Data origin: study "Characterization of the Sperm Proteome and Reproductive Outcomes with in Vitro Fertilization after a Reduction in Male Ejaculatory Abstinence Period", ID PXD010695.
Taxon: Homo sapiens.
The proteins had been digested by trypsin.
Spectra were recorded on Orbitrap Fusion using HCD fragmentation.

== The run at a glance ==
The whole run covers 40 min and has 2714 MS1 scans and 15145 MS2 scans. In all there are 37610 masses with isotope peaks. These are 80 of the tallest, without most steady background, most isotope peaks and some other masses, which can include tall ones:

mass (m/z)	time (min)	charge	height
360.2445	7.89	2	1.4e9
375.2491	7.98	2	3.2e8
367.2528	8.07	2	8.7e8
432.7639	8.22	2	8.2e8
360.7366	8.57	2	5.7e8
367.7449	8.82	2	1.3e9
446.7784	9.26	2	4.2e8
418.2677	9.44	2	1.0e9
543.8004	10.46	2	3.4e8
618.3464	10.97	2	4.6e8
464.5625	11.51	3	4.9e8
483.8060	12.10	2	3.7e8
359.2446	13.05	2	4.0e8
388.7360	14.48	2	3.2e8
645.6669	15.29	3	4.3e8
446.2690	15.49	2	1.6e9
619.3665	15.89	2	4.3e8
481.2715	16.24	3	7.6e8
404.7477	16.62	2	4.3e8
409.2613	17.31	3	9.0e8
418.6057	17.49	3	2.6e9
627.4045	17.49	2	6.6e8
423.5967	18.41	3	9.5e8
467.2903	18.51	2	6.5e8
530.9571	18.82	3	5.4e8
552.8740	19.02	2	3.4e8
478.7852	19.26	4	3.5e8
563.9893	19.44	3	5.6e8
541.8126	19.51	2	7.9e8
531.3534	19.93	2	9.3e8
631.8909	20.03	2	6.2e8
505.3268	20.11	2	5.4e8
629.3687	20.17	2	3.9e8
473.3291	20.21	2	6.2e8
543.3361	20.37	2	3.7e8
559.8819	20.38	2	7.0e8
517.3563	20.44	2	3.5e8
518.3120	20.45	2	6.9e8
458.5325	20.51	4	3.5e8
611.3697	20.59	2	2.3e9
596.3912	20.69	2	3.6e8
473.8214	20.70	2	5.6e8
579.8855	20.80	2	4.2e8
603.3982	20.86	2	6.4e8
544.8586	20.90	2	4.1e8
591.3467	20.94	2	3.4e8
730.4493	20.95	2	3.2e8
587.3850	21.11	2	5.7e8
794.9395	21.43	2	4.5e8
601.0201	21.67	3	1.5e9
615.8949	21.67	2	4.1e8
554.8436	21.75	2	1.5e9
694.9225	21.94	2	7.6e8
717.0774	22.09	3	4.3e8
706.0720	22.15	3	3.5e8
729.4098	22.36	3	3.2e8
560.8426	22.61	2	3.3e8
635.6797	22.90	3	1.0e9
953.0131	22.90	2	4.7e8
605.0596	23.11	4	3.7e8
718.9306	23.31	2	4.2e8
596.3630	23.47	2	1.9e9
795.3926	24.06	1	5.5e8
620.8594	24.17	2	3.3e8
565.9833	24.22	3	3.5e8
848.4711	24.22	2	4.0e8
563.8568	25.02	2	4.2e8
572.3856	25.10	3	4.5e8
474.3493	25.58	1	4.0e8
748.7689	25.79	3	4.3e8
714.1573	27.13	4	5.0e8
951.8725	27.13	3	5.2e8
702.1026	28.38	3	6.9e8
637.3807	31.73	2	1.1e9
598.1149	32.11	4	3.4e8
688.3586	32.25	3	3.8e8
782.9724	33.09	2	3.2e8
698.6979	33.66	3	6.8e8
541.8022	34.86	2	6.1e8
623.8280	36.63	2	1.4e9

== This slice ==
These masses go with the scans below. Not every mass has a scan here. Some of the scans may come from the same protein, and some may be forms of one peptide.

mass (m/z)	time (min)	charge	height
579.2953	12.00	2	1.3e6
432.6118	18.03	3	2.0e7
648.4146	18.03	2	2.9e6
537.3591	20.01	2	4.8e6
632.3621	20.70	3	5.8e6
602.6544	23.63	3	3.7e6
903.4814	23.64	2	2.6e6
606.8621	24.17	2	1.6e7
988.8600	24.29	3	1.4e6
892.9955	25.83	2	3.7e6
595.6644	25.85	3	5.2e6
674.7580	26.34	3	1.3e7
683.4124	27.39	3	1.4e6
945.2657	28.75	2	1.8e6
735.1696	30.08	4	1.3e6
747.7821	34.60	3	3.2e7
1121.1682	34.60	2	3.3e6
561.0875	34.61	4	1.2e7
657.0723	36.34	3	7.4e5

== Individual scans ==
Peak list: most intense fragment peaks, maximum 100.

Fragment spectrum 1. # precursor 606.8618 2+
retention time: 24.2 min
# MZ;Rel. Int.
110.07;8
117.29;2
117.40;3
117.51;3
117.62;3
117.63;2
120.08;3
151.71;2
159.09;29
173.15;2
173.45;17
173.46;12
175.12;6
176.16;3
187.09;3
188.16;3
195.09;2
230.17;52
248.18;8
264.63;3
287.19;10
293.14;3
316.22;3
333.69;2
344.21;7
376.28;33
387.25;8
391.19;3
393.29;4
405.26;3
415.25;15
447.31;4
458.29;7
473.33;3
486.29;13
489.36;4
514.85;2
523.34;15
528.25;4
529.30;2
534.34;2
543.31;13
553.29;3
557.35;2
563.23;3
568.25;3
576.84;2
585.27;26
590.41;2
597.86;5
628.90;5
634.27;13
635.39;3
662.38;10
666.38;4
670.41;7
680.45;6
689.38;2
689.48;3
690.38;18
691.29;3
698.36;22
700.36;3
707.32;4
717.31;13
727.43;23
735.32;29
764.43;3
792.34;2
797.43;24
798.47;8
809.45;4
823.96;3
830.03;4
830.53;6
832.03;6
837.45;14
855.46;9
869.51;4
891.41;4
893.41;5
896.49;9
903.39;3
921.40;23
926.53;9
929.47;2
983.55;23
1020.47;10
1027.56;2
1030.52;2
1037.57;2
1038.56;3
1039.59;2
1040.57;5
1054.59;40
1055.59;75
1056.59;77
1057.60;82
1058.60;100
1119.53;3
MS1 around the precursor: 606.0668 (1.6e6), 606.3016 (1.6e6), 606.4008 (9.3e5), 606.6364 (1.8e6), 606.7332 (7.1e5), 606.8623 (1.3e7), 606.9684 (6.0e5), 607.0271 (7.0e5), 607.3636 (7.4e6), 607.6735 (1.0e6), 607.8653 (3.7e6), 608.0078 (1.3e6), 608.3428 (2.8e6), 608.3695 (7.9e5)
Putative IDs: {"(tmt)-GGAAGFFK(tmt)": "secure, 99%"}
Ion assignments: 376.28 y1 | 523.34 y2 | 670.41 y3 | 727.43 y4 | 798.47 y5 | 869.51 y6 | 926.53 y7 | 287.19 b1 | 344.21 b2 | 415.25 b3 | 486.29 b4 | 543.31 b5 | 690.38 b6 | 837.45 b7 | 316.22 a2 | 387.25 a3 | 662.38 a6 | 809.45 a7 | 597.86 prec-H2O++ | 120.08 imm(F) | 230.17 intact tag

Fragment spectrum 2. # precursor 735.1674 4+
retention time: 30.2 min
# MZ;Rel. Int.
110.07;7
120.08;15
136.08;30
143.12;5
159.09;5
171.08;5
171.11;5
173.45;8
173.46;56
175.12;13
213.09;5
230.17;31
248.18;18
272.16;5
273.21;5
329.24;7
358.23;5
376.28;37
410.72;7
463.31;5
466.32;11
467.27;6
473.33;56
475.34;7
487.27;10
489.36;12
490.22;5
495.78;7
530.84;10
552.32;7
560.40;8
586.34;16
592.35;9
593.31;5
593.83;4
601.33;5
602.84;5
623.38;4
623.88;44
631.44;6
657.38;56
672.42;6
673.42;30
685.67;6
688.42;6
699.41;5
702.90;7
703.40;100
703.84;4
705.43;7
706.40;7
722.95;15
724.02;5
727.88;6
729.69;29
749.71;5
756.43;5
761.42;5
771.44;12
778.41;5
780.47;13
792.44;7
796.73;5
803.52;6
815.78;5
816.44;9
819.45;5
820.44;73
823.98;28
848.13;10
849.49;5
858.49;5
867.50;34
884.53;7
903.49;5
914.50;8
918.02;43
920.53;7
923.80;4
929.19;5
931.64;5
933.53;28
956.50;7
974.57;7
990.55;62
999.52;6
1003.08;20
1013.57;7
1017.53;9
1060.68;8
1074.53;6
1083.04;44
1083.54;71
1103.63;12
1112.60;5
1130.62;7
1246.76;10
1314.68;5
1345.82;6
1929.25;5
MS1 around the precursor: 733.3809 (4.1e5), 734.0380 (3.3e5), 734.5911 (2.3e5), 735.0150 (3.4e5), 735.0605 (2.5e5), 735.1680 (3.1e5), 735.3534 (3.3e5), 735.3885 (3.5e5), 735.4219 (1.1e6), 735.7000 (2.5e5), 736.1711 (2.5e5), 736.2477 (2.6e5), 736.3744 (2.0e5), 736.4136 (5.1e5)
Putative IDs: {"(tmt)-QEVAYIGITSSDVVWETK(tmt)PK(tmt)": "secure, 99%"}
Ion assignments: 376.28 y1 | 473.33 y2 | 931.64 y4 | 466.32 y4++ | 1060.68 y5 | 530.84 y5++ | 1246.76 y6 | 623.88 y6++ | 1345.82 y7 | 673.42 y7++ | 722.95 y8++ | 780.47 y9++ | 823.98 y10++ | 867.50 y11++ | 918.02 y12++ | 974.57 y13++ | 1003.08 y14++ | 358.23 b1 | 487.27 b2 | 586.34 b3 | 657.38 b4 | 820.44 b5 | 933.53 b6 | 990.55 b7 | 1103.63 b8 | 858.49 y11-H2O++ | 792.44 a5 | 143.12 VA-CO internal | 171.11 VA internal | 272.16 GIT internal | 136.08 imm(Y) | 159.09 imm(W) | 230.17 intact tag

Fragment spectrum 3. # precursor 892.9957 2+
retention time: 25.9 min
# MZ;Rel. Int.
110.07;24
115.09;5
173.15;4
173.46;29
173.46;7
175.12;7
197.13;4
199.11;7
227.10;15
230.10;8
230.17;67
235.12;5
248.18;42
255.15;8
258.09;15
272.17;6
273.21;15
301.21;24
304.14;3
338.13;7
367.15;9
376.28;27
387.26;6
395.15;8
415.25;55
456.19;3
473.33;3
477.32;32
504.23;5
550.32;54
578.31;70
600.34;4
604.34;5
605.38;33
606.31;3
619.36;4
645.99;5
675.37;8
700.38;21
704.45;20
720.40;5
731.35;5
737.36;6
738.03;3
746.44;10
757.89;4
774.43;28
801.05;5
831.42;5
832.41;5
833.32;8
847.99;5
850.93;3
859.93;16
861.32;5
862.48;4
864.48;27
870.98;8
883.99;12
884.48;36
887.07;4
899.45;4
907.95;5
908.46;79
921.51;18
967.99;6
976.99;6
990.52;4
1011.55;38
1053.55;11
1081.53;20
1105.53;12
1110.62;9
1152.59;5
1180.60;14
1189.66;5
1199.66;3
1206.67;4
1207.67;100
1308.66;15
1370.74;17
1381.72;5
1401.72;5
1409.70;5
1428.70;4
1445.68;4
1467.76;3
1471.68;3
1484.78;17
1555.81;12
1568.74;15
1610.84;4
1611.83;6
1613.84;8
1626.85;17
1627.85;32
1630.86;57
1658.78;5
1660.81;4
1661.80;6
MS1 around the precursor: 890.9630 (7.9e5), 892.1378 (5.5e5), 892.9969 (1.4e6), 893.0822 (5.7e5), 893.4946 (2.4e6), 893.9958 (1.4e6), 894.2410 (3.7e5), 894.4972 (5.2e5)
Putative IDs: {"(tmt)-ANYPVFC(cam)VQTK(tmt)": "secure, 99%"}
Ion assignments: 376.28 y1 | 477.32 y2 | 605.38 y3 | 704.45 y4 | 864.48 y5 | 1011.55 y6 | 1110.62 y7 | 1207.67 y8 | 604.34 y8++ | 1370.74 y9 | 1484.78 y10 | 301.21 b1 | 415.25 b2 | 578.31 b3 | 675.37 b4 | 774.43 b5 | 921.51 b6 | 1081.53 b7 | 1180.60 b8 | 1308.66 b9 | 1409.70 b10 | 1189.66 y8-H2O | 1467.76 y10-NH3 | 273.21 a1 | 387.26 a2 | 550.32 a3 | 746.44 a5 | 1381.72 a10 | 883.99 prec-H2O++ | 884.48 prec-NH3++ | 197.13 PV internal | 504.23 PVFC(cam) internal | 731.35 PVFC(cam)VQ internal | 230.17 intact tag

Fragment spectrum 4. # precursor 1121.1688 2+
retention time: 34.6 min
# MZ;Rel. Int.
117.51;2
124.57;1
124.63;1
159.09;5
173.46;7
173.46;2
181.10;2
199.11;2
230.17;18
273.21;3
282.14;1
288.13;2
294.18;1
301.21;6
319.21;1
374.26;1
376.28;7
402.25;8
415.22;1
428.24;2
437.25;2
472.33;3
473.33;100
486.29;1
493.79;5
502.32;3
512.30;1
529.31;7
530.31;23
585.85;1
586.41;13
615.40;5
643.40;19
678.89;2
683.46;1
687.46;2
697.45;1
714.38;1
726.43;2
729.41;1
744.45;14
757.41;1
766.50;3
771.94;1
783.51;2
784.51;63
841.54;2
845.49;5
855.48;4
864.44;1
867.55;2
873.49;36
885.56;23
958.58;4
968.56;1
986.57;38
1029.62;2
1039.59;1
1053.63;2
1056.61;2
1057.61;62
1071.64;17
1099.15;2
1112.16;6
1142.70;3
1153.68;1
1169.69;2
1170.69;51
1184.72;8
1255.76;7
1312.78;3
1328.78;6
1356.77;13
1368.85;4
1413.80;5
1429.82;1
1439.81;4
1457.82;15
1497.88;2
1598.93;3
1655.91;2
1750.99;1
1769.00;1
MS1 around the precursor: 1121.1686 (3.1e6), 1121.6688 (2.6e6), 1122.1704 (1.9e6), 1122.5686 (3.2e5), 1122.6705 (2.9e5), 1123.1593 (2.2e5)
Putative IDs: {"(tmt)-ATQITELALWTPTLPK(tmt)": "secure, 99%"}
Ion assignments: 376.28 y1 | 473.33 y2 | 586.41 y3 | 687.46 y4 | 784.51 y5 | 885.56 y6 | 1071.64 y7 | 1184.72 y8 | 1255.76 y9 | 1368.85 y10 | 1497.88 y11 | 1598.93 y12 | 301.21 b1 | 402.25 b2 | 530.31 b3 | 643.40 b4 | 744.45 b5 | 873.49 b6 | 986.57 b7 | 1057.61 b8 | 1170.69 b9 | 1356.77 b10 | 1457.82 b11 | 1655.91 b13 | 1769.00 b14 | 766.50 y5-H2O | 867.55 y6-H2O | 1053.63 y7-H2O | 512.30 b3-H2O | 726.43 b5-H2O | 855.48 b6-H2O | 968.56 b7-H2O | 1039.59 b8-H2O | 1439.81 b11-H2O | 1750.99 b14-H2O | 273.21 a1 | 374.26 a2 | 502.32 a3 | 615.40 a4 | 845.49 a6 | 958.58 a7 | 1029.62 a8 | 1142.70 a9 | 1328.78 a10 | 1429.82 a11 | 1112.16 prec-H2O++ | 181.10 TP-H2O internal | 199.11 TP internal | 288.13 WT internal | 415.22 TELA internal | 159.09 imm(W) | 230.17 intact tag

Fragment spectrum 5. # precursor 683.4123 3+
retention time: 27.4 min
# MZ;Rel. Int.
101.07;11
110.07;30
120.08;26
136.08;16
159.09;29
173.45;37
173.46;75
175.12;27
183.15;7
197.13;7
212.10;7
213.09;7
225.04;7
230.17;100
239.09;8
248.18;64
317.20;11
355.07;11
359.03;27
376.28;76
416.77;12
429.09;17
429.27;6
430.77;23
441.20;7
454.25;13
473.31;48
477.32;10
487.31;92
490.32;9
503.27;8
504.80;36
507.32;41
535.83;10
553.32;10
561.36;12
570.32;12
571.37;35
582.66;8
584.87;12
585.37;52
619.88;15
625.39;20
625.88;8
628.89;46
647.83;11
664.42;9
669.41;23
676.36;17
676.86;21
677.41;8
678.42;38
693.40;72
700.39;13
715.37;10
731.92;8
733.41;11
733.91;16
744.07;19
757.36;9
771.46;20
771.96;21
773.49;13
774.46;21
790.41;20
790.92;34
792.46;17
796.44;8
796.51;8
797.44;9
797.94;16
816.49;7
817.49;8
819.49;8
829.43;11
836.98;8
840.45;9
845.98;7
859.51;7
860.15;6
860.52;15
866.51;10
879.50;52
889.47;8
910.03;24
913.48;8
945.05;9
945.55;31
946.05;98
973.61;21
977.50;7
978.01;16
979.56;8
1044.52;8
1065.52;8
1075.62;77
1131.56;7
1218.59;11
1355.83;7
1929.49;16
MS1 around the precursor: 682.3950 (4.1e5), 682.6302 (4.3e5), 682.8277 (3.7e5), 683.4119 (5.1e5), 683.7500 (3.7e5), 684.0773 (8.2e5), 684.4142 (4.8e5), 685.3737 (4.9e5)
Putative IDs: {"(tmt)-SGEK(tmt)IPVSVWMK(tmt)": "secure, 99%"}
Ion assignments: 376.28 y1 | 507.32 y2 | 693.40 y3 | 792.46 y4 | 879.50 y5 | 1075.62 y7 | 773.49 y9++ | 866.51 y11++ | 317.20 b1 | 503.27 b3 | 860.52 b4 | 430.77 b4++ | 973.61 b5 | 487.31 b5++ | 535.83 b6++ | 585.37 b7++ | 628.89 b8++ | 1355.83 b9 | 678.42 b9++ | 771.46 b10++ | 836.98 b11++ | 774.46 y4-H2O | 619.88 b8-H2O++ | 669.41 b9-H2O++ | 677.41 prec-H2O+++ | 159.09 imm(W) | 230.17 intact tag | 771.96 b10++ M+1

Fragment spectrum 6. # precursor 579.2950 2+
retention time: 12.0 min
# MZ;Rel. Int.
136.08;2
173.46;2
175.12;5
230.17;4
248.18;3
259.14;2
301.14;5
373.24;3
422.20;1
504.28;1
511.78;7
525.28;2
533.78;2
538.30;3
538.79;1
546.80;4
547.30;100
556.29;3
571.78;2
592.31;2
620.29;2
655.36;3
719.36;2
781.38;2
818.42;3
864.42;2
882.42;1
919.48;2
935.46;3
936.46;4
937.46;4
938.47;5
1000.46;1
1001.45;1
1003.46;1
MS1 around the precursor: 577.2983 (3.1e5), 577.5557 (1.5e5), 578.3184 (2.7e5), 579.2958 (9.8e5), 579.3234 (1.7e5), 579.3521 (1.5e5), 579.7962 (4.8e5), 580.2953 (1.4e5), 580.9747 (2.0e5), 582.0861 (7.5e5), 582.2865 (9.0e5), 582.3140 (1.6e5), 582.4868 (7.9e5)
Putative IDs: {"(tmt)-M(ox)NEVYTR": "probable, 90%"}
Ion assignments: 175.12 y1 | 538.30 y4 | 781.38 y6 | 620.29 b3 | 719.36 b4 | 882.42 b5 | 259.14 y2-NH3 | 422.20 y3-NH3 | 556.29 b3-CH4SO | 655.36 b4-CH4SO | 818.42 b5-CH4SO | 864.42 b5-H2O | 919.48 b6-CH4SO | 547.30 prec-CH4SO++ | 136.08 imm(Y) | 230.17 intact tag

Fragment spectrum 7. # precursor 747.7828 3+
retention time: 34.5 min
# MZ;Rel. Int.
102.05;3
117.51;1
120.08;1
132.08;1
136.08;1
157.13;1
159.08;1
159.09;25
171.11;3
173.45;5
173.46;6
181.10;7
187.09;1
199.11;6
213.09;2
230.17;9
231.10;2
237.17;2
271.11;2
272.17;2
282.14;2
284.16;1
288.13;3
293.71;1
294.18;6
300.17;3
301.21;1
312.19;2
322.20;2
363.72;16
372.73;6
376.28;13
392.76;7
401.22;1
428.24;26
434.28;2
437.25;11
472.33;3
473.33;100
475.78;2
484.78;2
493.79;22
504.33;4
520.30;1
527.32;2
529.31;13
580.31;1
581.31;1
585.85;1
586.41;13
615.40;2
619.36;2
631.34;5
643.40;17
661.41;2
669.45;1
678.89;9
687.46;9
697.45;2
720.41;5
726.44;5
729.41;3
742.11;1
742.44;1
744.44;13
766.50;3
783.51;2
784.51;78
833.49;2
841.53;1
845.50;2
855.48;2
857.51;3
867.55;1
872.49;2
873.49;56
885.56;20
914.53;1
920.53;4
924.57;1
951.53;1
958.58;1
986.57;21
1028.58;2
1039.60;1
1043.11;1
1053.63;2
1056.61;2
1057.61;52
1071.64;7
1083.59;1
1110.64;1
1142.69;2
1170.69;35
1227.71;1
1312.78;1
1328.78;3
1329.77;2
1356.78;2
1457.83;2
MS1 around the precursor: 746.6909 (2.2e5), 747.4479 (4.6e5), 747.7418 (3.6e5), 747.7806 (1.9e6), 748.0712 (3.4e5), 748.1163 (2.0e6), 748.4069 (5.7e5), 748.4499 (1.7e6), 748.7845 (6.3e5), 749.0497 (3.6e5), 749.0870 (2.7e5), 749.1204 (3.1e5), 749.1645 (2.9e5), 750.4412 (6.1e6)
Same neutral mass as scan 4, in a different charge state and at about the same time. The peaks in common include scan 4's b11, y1, y2, y3, y4, y5, y6 and y7.
Putative IDs: {"(tmt)-ATQITELALWTPTLPK(tmt)": "secure, 99%"}
Ion assignments: 376.28 y1 | 473.33 y2 | 237.17 y2++ | 586.41 y3 | 293.71 y3++ | 687.46 y4 | 784.51 y5 | 392.76 y5++ | 885.56 y6 | 1071.64 y7 | 301.21 b1 | 643.40 b4 | 744.44 b5 | 873.49 b6 | 986.57 b7 | 1057.61 b8 | 1170.69 b9 | 1356.78 b10 | 1457.83 b11 | 669.45 y4-H2O | 766.50 y5-H2O | 867.55 y6-H2O | 434.28 y6-H2O++ | 1053.63 y7-H2O | 527.32 y7-H2O++ | 726.44 b5-H2O | 855.48 b6-H2O | 1039.60 b8-H2O | 615.40 a4 | 845.50 a6 | 958.58 a7 | 1142.69 a9 | 1328.78 a10 | 171.11 TP-CO internal | 181.10 TP-H2O internal | 199.11 TP internal | 213.09 TE-H2O internal | 231.10 TE internal | 272.17 LW-CO internal | 288.13 WT internal | 294.18 PTL-H2O internal | 300.17 LW internal | 312.19 PTL internal | 401.22 LWT internal | 102.05 imm(E) | 159.09 imm(W) | 230.17 intact tag
Looks chimeric with: (tmt)-MAAQIIGNMYSLTDQK(tmt), 3+, precursor 748.07. Ions: 504.33 y2 | 619.36 y3 | 631.34 b4 | 720.41 y4 | 833.49 y5 | 857.51 b6 | 914.53 b7 | 920.53 y6 | 1028.58 b8 | 1083.59 y7

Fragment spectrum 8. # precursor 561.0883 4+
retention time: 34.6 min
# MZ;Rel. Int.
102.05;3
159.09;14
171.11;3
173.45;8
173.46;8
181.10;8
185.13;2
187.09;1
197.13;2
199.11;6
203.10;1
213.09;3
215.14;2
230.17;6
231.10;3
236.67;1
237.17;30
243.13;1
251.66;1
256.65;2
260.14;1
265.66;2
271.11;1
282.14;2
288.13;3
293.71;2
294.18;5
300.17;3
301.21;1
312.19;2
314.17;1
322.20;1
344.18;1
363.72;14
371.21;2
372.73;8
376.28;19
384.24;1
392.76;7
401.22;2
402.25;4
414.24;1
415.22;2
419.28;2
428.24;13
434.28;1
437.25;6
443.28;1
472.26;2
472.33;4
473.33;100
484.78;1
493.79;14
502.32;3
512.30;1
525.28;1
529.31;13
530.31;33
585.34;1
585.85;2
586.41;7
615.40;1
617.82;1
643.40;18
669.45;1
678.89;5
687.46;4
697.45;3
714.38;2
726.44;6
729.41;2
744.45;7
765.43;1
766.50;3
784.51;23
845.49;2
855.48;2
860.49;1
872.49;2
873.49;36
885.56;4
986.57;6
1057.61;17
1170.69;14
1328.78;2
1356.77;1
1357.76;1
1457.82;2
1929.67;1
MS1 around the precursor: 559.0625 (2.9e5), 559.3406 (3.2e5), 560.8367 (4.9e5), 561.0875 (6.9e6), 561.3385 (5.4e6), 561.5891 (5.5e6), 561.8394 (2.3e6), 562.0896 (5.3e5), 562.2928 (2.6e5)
The same neutral mass as scan 4, in a different charge state and at about the same time. The peaks in common include that scan's b10, b11, y1, y2, y3, y4, y5 and y6.
Putative IDs: {"(tmt)-ATQITELALWTPTLPK(tmt)": "secure, 99%"}
Ion assignments: 376.28 y1 | 473.33 y2 | 237.17 y2++ | 586.41 y3 | 293.71 y3++ | 687.46 y4 | 784.51 y5 | 392.76 y5++ | 885.56 y6 | 443.28 y6++ | 301.21 b1 | 402.25 b2 | 530.31 b3 | 643.40 b4 | 744.45 b5 | 873.49 b6 | 986.57 b7 | 1057.61 b8 | 1170.69 b9 | 1356.77 b10 | 1457.82 b11 | 669.45 y4-H2O | 766.50 y5-H2O | 434.28 y6-H2O++ | 384.24 b2-H2O | 512.30 b3-H2O | 726.44 b5-H2O | 855.48 b6-H2O | 502.32 a3 | 615.40 a4 | 845.49 a6 | 1328.78 a10 | 171.11 TP-CO internal | 181.10 TP-H2O internal | 185.13 LA internal | 197.13 IT-H2O internal | 199.11 TP internal | 203.10 TE-CO internal | 213.09 TE-H2O internal | 215.14 IT internal | 231.10 TE internal | 243.13 EL internal | 260.14 WT-CO internal | 288.13 WT internal | 294.18 PTL-H2O internal | 300.17 LW internal | 312.19 PTL internal | 314.17 ELA internal | 344.18 ITE internal | 371.21 ALW internal | 401.22 LWT internal | 415.22 TELA internal | 472.26 ALWT internal | 102.05 imm(E) | 159.09 imm(W) | 230.17 intact tag | 1357.76 b10 M+1

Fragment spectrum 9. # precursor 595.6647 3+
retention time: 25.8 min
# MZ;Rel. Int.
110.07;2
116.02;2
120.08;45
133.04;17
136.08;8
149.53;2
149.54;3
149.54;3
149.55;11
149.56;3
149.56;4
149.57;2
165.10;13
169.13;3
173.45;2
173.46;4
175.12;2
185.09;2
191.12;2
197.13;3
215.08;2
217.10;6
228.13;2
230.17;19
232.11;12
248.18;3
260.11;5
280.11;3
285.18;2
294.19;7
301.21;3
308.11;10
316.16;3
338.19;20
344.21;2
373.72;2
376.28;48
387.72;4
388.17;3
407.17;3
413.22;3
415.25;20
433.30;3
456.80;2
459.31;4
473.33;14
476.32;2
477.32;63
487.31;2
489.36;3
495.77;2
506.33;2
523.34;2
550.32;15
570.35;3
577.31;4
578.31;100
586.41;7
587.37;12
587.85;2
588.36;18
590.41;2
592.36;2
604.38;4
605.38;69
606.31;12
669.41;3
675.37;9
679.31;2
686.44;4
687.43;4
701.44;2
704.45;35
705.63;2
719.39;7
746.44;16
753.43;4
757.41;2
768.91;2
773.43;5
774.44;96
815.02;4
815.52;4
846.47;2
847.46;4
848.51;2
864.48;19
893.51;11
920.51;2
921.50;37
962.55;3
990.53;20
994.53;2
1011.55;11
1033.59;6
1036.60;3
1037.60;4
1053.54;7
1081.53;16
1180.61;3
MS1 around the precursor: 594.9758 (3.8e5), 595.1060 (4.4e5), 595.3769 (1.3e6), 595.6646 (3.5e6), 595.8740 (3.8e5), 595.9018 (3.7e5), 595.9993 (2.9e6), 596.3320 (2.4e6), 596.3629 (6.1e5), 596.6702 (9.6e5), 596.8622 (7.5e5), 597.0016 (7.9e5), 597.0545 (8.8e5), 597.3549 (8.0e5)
Same neutral mass as scan 3, at another charge and at about the same time. Shared peaks include scan 3's b7, b8, y1, y2, y3, y4, y5 and y6.
Putative IDs: {"(tmt)-ANYPVFC(cam)VQTK(tmt)": "secure, 99%"}
Ion assignments: 376.28 y1 | 477.32 y2 | 605.38 y3 | 704.45 y4 | 864.48 y5 | 1011.55 y6 | 301.21 b1 | 415.25 b2 | 578.31 b3 | 675.37 b4 | 774.44 b5 | 921.50 b6 | 1081.53 b7 | 1180.61 b8 | 459.31 y2-H2O | 587.37 y3-H2O | 588.36 y3-NH3 | 294.19 y3-H2O++ | 686.44 y4-H2O | 687.43 y4-NH3 | 344.21 y4-NH3++ | 846.47 y5-H2O | 847.46 y5-NH3 | 994.53 y6-NH3 | 757.41 b5-NH3 | 550.32 a3 | 746.44 a5 | 893.51 a6 | 1053.54 a7 | 169.13 PV-CO internal | 197.13 PV internal | 228.13 VQ internal | 232.11 C(cam)V-CO internal | 260.11 C(cam)V internal | 280.11 FC(cam)-CO internal | 308.11 FC(cam) internal | 388.17 C(cam)VQ internal | 407.17 VFC(cam) internal | 120.08 imm(F) | 133.04 imm(C(cam)) | 136.08 imm(Y) | 230.17 intact tag

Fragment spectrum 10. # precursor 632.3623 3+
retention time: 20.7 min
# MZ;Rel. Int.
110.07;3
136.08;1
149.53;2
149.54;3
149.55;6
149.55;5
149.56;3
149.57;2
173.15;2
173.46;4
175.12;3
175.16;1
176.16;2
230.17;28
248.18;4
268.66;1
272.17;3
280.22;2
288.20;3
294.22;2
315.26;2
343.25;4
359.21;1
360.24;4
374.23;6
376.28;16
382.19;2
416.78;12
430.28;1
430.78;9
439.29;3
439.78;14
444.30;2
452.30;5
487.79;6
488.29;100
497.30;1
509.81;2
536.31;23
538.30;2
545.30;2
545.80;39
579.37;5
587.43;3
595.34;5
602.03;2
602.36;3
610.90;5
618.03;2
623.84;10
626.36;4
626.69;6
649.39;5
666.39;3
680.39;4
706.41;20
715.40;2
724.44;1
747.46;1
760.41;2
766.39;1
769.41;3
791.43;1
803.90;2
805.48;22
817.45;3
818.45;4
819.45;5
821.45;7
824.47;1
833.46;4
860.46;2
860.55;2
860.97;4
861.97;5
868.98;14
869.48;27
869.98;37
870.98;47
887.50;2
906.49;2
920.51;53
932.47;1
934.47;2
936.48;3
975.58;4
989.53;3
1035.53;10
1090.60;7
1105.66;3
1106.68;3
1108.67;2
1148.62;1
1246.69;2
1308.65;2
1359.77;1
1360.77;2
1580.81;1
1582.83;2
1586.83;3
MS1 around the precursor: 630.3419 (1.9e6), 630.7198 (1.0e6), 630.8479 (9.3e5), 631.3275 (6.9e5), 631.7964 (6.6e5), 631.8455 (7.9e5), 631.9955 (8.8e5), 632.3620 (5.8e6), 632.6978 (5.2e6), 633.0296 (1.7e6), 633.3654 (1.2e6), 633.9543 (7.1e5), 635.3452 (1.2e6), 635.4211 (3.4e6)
Putative IDs: {"(tmt)-K(tmt)C(cam)LN(deam)DVGIC(cam)K(tmt)": "secure, 99%"}
Ion assignments: 376.28 y1 | 536.31 y2 | 268.66 y2++ | 649.39 y3 | 706.41 y4 | 805.48 y5 | 920.51 y6 | 1035.53 y7 | 1148.62 y8 | 1308.65 y9 | 587.43 b1 | 294.22 b1++ | 747.46 b2 | 374.23 b2++ | 860.55 b3 | 430.78 b3++ | 975.58 b4 | 488.29 b4++ | 1090.60 b5 | 545.80 b5++ | 595.34 b6++ | 1246.69 b7 | 623.84 b7++ | 1359.77 b8 | 680.39 b8++ | 760.41 b9++ | 626.36 prec-H2O+++ | 626.69 prec-NH3+++ | 230.17 intact tag | 1360.77 b8 M+1

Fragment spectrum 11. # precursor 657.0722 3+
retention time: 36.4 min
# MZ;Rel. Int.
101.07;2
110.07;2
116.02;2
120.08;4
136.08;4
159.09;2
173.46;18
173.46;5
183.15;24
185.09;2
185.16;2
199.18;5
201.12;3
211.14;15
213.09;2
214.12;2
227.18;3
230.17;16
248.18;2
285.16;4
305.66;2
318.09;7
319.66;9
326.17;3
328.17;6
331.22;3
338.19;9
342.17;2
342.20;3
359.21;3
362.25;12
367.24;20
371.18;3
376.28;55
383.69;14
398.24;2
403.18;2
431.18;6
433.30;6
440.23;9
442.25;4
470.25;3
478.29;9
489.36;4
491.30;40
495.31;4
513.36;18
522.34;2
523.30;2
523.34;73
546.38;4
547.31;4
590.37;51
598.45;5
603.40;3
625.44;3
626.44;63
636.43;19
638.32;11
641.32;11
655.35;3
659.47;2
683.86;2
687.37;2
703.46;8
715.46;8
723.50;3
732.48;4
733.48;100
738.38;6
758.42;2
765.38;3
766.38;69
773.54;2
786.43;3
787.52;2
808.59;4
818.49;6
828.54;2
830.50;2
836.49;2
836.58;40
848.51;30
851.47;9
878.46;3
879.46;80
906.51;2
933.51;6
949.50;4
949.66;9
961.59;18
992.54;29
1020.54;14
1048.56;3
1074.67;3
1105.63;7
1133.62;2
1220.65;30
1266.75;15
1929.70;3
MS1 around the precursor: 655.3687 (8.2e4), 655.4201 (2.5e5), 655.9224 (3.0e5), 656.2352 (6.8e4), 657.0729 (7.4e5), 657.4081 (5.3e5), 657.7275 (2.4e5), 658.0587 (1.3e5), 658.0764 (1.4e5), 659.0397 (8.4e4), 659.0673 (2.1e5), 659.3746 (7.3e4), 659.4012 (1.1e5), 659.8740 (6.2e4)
Putative IDs: {"(tmt)-LGLIPLISDDIVDK(tmt)": "secure, 99%"}
Ion assignments: 376.28 y1 | 491.30 y2 | 590.37 y3 | 703.46 y4 | 818.49 y5 | 933.51 y6 | 1020.54 y7 | 1133.62 y8 | 513.36 b3 | 626.44 b4 | 723.50 b5 | 836.58 b6 | 949.66 b7 | 1266.75 b10 | 598.45 a4 | 808.59 a6 | 318.09 SDD internal | 431.18 ISDD internal | 641.32 PLISDD internal | 230.17 intact tag

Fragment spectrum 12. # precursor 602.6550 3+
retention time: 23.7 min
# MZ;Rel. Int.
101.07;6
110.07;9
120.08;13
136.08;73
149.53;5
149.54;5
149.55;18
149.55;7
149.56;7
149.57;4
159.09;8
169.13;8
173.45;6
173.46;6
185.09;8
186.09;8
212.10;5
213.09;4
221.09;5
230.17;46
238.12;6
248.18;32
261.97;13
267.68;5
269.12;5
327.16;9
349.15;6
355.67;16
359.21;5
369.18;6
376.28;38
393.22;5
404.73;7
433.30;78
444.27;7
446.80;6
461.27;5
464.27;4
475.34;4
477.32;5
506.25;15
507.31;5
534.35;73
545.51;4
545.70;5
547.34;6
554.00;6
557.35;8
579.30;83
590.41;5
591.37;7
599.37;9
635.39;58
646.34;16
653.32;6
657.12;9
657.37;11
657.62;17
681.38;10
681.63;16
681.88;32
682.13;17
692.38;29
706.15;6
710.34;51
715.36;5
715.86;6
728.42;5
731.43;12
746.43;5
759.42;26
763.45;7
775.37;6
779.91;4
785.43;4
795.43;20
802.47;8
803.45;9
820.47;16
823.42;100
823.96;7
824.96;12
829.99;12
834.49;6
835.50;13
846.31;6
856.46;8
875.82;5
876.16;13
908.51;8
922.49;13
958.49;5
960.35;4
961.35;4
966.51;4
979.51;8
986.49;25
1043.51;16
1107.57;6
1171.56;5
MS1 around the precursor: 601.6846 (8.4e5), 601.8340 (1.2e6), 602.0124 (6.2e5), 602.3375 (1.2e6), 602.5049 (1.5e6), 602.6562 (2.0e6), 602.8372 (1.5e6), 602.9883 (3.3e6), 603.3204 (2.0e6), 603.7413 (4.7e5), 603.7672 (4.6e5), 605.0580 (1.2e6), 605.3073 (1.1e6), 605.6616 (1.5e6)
Putative IDs: {"(tmt)-EM(ox)FGLYGQTTGK(tmt)": "secure, 99%"}
Ion assignments: 376.28 y1 | 433.30 y2 | 534.35 y3 | 267.68 y3++ | 635.39 y4 | 763.45 y5 | 820.47 y6 | 359.21 b1 | 506.25 b2 | 653.32 b3 | 710.34 b4 | 823.42 b5 | 986.49 b6 | 1043.51 b7 | 1171.56 b8 | 746.43 y5-NH3 | 802.47 y6-H2O | 966.51 y7-NH3 | 715.86 y11-NH3++ | 646.34 b4-CH4SO | 759.42 b5-CH4SO | 922.49 b6-CH4SO | 979.51 b7-CH4SO | 1107.57 b8-CH4SO | 795.43 a5 | 958.49 a6 | 186.09 GQ internal | 221.09 YG internal | 349.15 YGQ internal | 101.07 imm(Q) | 120.08 imm(F) | 136.08 imm(Y) | 230.17 intact tag

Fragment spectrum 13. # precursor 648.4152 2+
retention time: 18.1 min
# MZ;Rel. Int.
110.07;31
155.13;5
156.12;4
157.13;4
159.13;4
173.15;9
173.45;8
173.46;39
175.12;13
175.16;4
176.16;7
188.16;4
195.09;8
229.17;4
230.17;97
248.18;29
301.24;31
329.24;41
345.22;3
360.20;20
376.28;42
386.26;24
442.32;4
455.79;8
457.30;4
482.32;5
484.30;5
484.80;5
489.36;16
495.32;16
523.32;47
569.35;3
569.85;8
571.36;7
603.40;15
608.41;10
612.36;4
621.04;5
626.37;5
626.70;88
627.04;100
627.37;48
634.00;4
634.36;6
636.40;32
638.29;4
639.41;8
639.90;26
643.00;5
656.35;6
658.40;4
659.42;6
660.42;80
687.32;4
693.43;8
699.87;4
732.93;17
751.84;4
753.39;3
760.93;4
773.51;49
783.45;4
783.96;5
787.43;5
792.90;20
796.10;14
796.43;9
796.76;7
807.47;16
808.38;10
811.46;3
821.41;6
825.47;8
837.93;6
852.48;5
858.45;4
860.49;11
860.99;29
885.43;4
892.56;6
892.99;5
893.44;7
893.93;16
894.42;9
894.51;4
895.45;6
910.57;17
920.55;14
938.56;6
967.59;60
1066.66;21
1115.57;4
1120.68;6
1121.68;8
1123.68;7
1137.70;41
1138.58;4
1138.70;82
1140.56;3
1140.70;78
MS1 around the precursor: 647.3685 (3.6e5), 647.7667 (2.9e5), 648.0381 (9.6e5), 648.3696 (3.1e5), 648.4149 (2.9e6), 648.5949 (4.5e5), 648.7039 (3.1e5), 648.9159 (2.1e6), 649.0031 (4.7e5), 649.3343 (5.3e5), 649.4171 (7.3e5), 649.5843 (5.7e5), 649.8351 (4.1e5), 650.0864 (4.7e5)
Putative IDs: {"(tmt)-VGHIGNLK(tmt)": "secure, 99%"}
Ion assignments: 376.28 y1 | 489.36 y2 | 603.40 y3 | 660.42 y4 | 773.51 y5 | 910.57 y6 | 455.79 y6++ | 967.59 y7 | 484.30 y7++ | 329.24 b1 | 386.26 b2 | 523.32 b3 | 636.40 b4 | 693.43 b5 | 807.47 b6 | 920.55 b7 | 301.24 a1 | 495.32 a3 | 608.41 a4 | 892.56 a7 | 639.41 prec-H2O++ | 639.90 prec-NH3++ | 110.07 imm(H) | 230.17 intact tag | 484.80 y7++ M+1

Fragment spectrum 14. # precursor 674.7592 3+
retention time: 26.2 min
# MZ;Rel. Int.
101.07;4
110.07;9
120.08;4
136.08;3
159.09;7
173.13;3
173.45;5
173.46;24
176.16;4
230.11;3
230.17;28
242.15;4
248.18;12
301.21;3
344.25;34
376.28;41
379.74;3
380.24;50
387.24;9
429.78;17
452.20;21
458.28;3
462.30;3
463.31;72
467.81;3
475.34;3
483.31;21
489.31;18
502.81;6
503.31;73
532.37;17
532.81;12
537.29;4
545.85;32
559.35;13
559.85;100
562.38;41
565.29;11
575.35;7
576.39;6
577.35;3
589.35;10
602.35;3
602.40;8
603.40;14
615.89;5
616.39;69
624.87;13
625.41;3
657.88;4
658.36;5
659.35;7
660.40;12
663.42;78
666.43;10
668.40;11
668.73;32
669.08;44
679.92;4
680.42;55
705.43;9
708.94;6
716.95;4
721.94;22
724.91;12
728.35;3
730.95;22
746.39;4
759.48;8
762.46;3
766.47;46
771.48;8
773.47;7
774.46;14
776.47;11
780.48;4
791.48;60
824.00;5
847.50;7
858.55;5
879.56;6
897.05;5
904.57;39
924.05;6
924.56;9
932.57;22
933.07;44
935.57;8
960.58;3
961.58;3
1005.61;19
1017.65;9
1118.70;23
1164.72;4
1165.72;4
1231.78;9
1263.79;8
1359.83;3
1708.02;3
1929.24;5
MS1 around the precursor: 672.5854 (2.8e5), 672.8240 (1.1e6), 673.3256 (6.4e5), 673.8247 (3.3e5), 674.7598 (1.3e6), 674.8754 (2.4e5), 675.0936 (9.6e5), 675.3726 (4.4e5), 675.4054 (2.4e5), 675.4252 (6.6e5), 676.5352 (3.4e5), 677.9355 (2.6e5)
Putative IDs: {"(tmt)-GK(tmt)DVFIIQTVSK(tmt)": "secure, 99%"}
Ion assignments: 376.28 y1 | 463.31 y2 | 562.38 y3 | 663.42 y4 | 791.48 y5 | 904.57 y6 | 1017.65 y7 | 1164.72 y8 | 1263.79 y9 | 759.48 b3 | 380.24 b3++ | 858.55 b4 | 429.78 b4++ | 1005.61 b5 | 503.31 b5++ | 1118.70 b6 | 559.85 b6++ | 1231.78 b7 | 616.39 b7++ | 1359.83 b8 | 680.42 b8++ | 730.95 b9++ | 780.48 b10++ | 824.00 b11++ | 773.47 y5-H2O | 774.46 y5-NH3 | 387.24 y5-H2O++ | 721.94 b9-H2O++ | 771.48 b10-H2O++ | 669.08 prec-NH3+++ | 230.11 QT internal | 242.15 IQ internal | 101.07 imm(Q) | 120.08 imm(F) | 230.17 intact tag | 1165.72 y8 M+1

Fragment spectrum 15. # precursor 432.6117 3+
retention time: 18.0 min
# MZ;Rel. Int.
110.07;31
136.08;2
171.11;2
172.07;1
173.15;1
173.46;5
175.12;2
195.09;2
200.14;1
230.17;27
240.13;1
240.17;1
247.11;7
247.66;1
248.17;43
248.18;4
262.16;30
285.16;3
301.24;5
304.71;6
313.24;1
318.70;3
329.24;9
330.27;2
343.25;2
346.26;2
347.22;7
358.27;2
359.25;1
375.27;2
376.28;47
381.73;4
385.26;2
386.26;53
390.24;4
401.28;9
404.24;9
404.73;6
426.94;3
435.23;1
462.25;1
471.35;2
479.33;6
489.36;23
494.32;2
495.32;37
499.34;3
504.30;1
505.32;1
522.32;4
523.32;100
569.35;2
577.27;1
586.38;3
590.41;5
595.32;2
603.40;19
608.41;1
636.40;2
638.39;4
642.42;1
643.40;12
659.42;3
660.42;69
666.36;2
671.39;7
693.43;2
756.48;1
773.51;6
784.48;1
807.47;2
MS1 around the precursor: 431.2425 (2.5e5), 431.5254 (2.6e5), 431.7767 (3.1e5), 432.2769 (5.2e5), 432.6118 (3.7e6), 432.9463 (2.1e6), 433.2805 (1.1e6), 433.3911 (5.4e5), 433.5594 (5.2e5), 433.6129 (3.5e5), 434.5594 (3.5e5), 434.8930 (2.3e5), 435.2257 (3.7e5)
The same neutral mass as scan 13, at another charge and at about the same time. Shared peaks include that scan's b4, b5, b6, y1, y2, y3, y4 and y5.
Putative IDs: {"(tmt)-VGHIGNLK(tmt)": "secure, 99%"}
Ion assignments: 376.28 y1 | 489.36 y2 | 603.40 y3 | 660.42 y4 | 773.51 y5 | 329.24 b1 | 386.26 b2 | 523.32 b3 | 262.16 b3++ | 636.40 b4 | 318.70 b4++ | 693.43 b5 | 347.22 b5++ | 807.47 b6 | 404.24 b6++ | 359.25 y1-NH3 | 471.35 y2-H2O | 586.38 y3-NH3 | 642.42 y4-H2O | 643.40 y4-NH3 | 756.48 y5-NH3 | 301.24 a1 | 358.27 a2 | 495.32 a3 | 608.41 a4 | 426.94 prec-NH3+++ | 171.11 IG internal | 172.07 GN internal | 195.09 GH internal | 285.16 IGN internal | 110.07 imm(H) | 230.17 intact tag

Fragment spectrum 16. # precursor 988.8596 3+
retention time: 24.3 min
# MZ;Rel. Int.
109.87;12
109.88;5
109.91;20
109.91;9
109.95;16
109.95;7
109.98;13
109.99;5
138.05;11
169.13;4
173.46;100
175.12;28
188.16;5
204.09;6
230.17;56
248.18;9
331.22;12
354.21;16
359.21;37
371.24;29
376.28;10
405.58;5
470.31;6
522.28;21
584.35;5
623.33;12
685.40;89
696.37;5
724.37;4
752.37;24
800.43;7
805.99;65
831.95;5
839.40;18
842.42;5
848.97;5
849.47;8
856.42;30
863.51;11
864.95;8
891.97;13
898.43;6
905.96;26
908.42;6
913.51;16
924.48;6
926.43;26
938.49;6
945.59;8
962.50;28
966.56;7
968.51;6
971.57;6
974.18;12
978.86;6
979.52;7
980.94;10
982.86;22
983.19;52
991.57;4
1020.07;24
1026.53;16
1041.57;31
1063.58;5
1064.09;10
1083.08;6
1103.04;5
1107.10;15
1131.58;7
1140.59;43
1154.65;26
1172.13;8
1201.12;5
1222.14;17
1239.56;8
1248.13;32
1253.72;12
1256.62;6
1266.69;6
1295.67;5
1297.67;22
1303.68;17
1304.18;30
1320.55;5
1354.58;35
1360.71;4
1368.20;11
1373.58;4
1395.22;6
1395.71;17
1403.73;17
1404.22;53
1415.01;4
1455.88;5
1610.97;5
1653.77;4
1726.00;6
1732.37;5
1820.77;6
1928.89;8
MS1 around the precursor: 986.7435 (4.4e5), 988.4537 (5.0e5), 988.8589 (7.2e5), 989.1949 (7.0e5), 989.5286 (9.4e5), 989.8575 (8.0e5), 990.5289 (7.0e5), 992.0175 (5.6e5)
Putative IDs: {"(tmt)-EYTESSPSEDK(tmt)VIQLDTNVPVR": "secure, 99%"}
Ion assignments: 175.12 y1 | 371.24 y3 | 470.31 y4 | 584.35 y5 | 685.40 y6 | 800.43 y7 | 913.51 y8 | 1041.57 y9 | 1154.65 y10 | 1253.72 y11 | 1610.97 y12 | 805.99 y12++ | 1726.00 y13 | 863.51 y13++ | 1020.07 y16++ | 1063.58 y17++ | 1107.10 y18++ | 1222.14 y20++ | 1303.68 y21++ | 359.21 b1 | 522.28 b2 | 623.33 b3 | 752.37 b4 | 839.40 b5 | 926.43 b6 | 1239.56 b9 | 1354.58 b10 | 856.42 b11++ | 905.96 b12++ | 962.50 b13++ | 1026.53 b14++ | 1083.08 b15++ | 1140.59 b16++ | 1248.13 b18++ | 1297.67 b19++ | 354.21 y3-NH3 | 908.42 b6-H2O | 1131.58 b16-H2O++ | 331.22 a1 | 724.37 a4 | 898.43 a6 | 982.86 prec-H2O+++ | 983.19 prec-NH3+++ | 230.17 intact tag | 1064.09 y17++ M+1 | 1304.18 y21++ M+1

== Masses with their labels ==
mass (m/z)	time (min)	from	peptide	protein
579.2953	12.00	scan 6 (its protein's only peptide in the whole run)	(tmt)-M(ox)NEVYTR	CEP70 (rests on one peptide)
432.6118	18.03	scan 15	(tmt)-VGHIGNLK(tmt)	VPS13A
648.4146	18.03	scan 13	(tmt)-VGHIGNLK(tmt)	VPS13A
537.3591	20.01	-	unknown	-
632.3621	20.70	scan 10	(tmt)-K(tmt)C(cam)LN(deam)DVGIC(cam)K(tmt)	DEFB126
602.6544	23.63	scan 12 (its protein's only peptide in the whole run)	(tmt)-EM(ox)FGLYGQTTGK(tmt)	SAR1B (rests on one peptide)
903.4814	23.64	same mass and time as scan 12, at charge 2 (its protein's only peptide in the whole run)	(tmt)-EM(ox)FGLYGQTTGK(tmt)	SAR1B (rests on one peptide)
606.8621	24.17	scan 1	(tmt)-GGAAGFFK(tmt)	VPS13A
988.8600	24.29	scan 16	(tmt)-EYTESSPSEDK(tmt)VIQLDTNVPVR	VPS13A
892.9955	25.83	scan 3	(tmt)-ANYPVFC(cam)VQTK(tmt)	DEFB126
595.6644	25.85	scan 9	(tmt)-ANYPVFC(cam)VQTK(tmt)	DEFB126
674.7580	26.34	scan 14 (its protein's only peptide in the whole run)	(tmt)-GK(tmt)DVFIIQTVSK(tmt)	PRPSAP2 (rests on one peptide)
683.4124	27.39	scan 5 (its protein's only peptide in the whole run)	(tmt)-SGEK(tmt)IPVSVWMK(tmt)	PASK (rests on one peptide)
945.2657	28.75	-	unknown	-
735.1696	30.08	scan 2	(tmt)-QEVAYIGITSSDVVWETK(tmt)PK(tmt)	VPS13A
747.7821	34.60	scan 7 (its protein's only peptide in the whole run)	(tmt)-ATQITELALWTPTLPK(tmt)	RSPH1 (rests on one peptide)
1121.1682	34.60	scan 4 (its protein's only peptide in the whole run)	(tmt)-ATQITELALWTPTLPK(tmt)	RSPH1 (rests on one peptide)
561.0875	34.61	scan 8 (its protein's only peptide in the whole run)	(tmt)-ATQITELALWTPTLPK(tmt)	RSPH1 (rests on one peptide)
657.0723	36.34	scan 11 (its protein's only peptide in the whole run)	(tmt)-LGLIPLISDDIVDK(tmt)	POLR2C (rests on one peptide)

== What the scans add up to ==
- Scans 1, 2, 13, 15 and 16: 4 peptides of Intermembrane lipid transfer protein VPS13A (VPS13A, Q96RL7). These scans cover residues 59-66, 2542-2561, 2583-2604 and 2989-2996 of its 3174 residues.
- Scans 3, 9 and 10: 2 peptides of Beta-defensin 126 (DEFB126, Q9BYW3). These scans cover residues 26-35 and 66-76 of its 111 residues.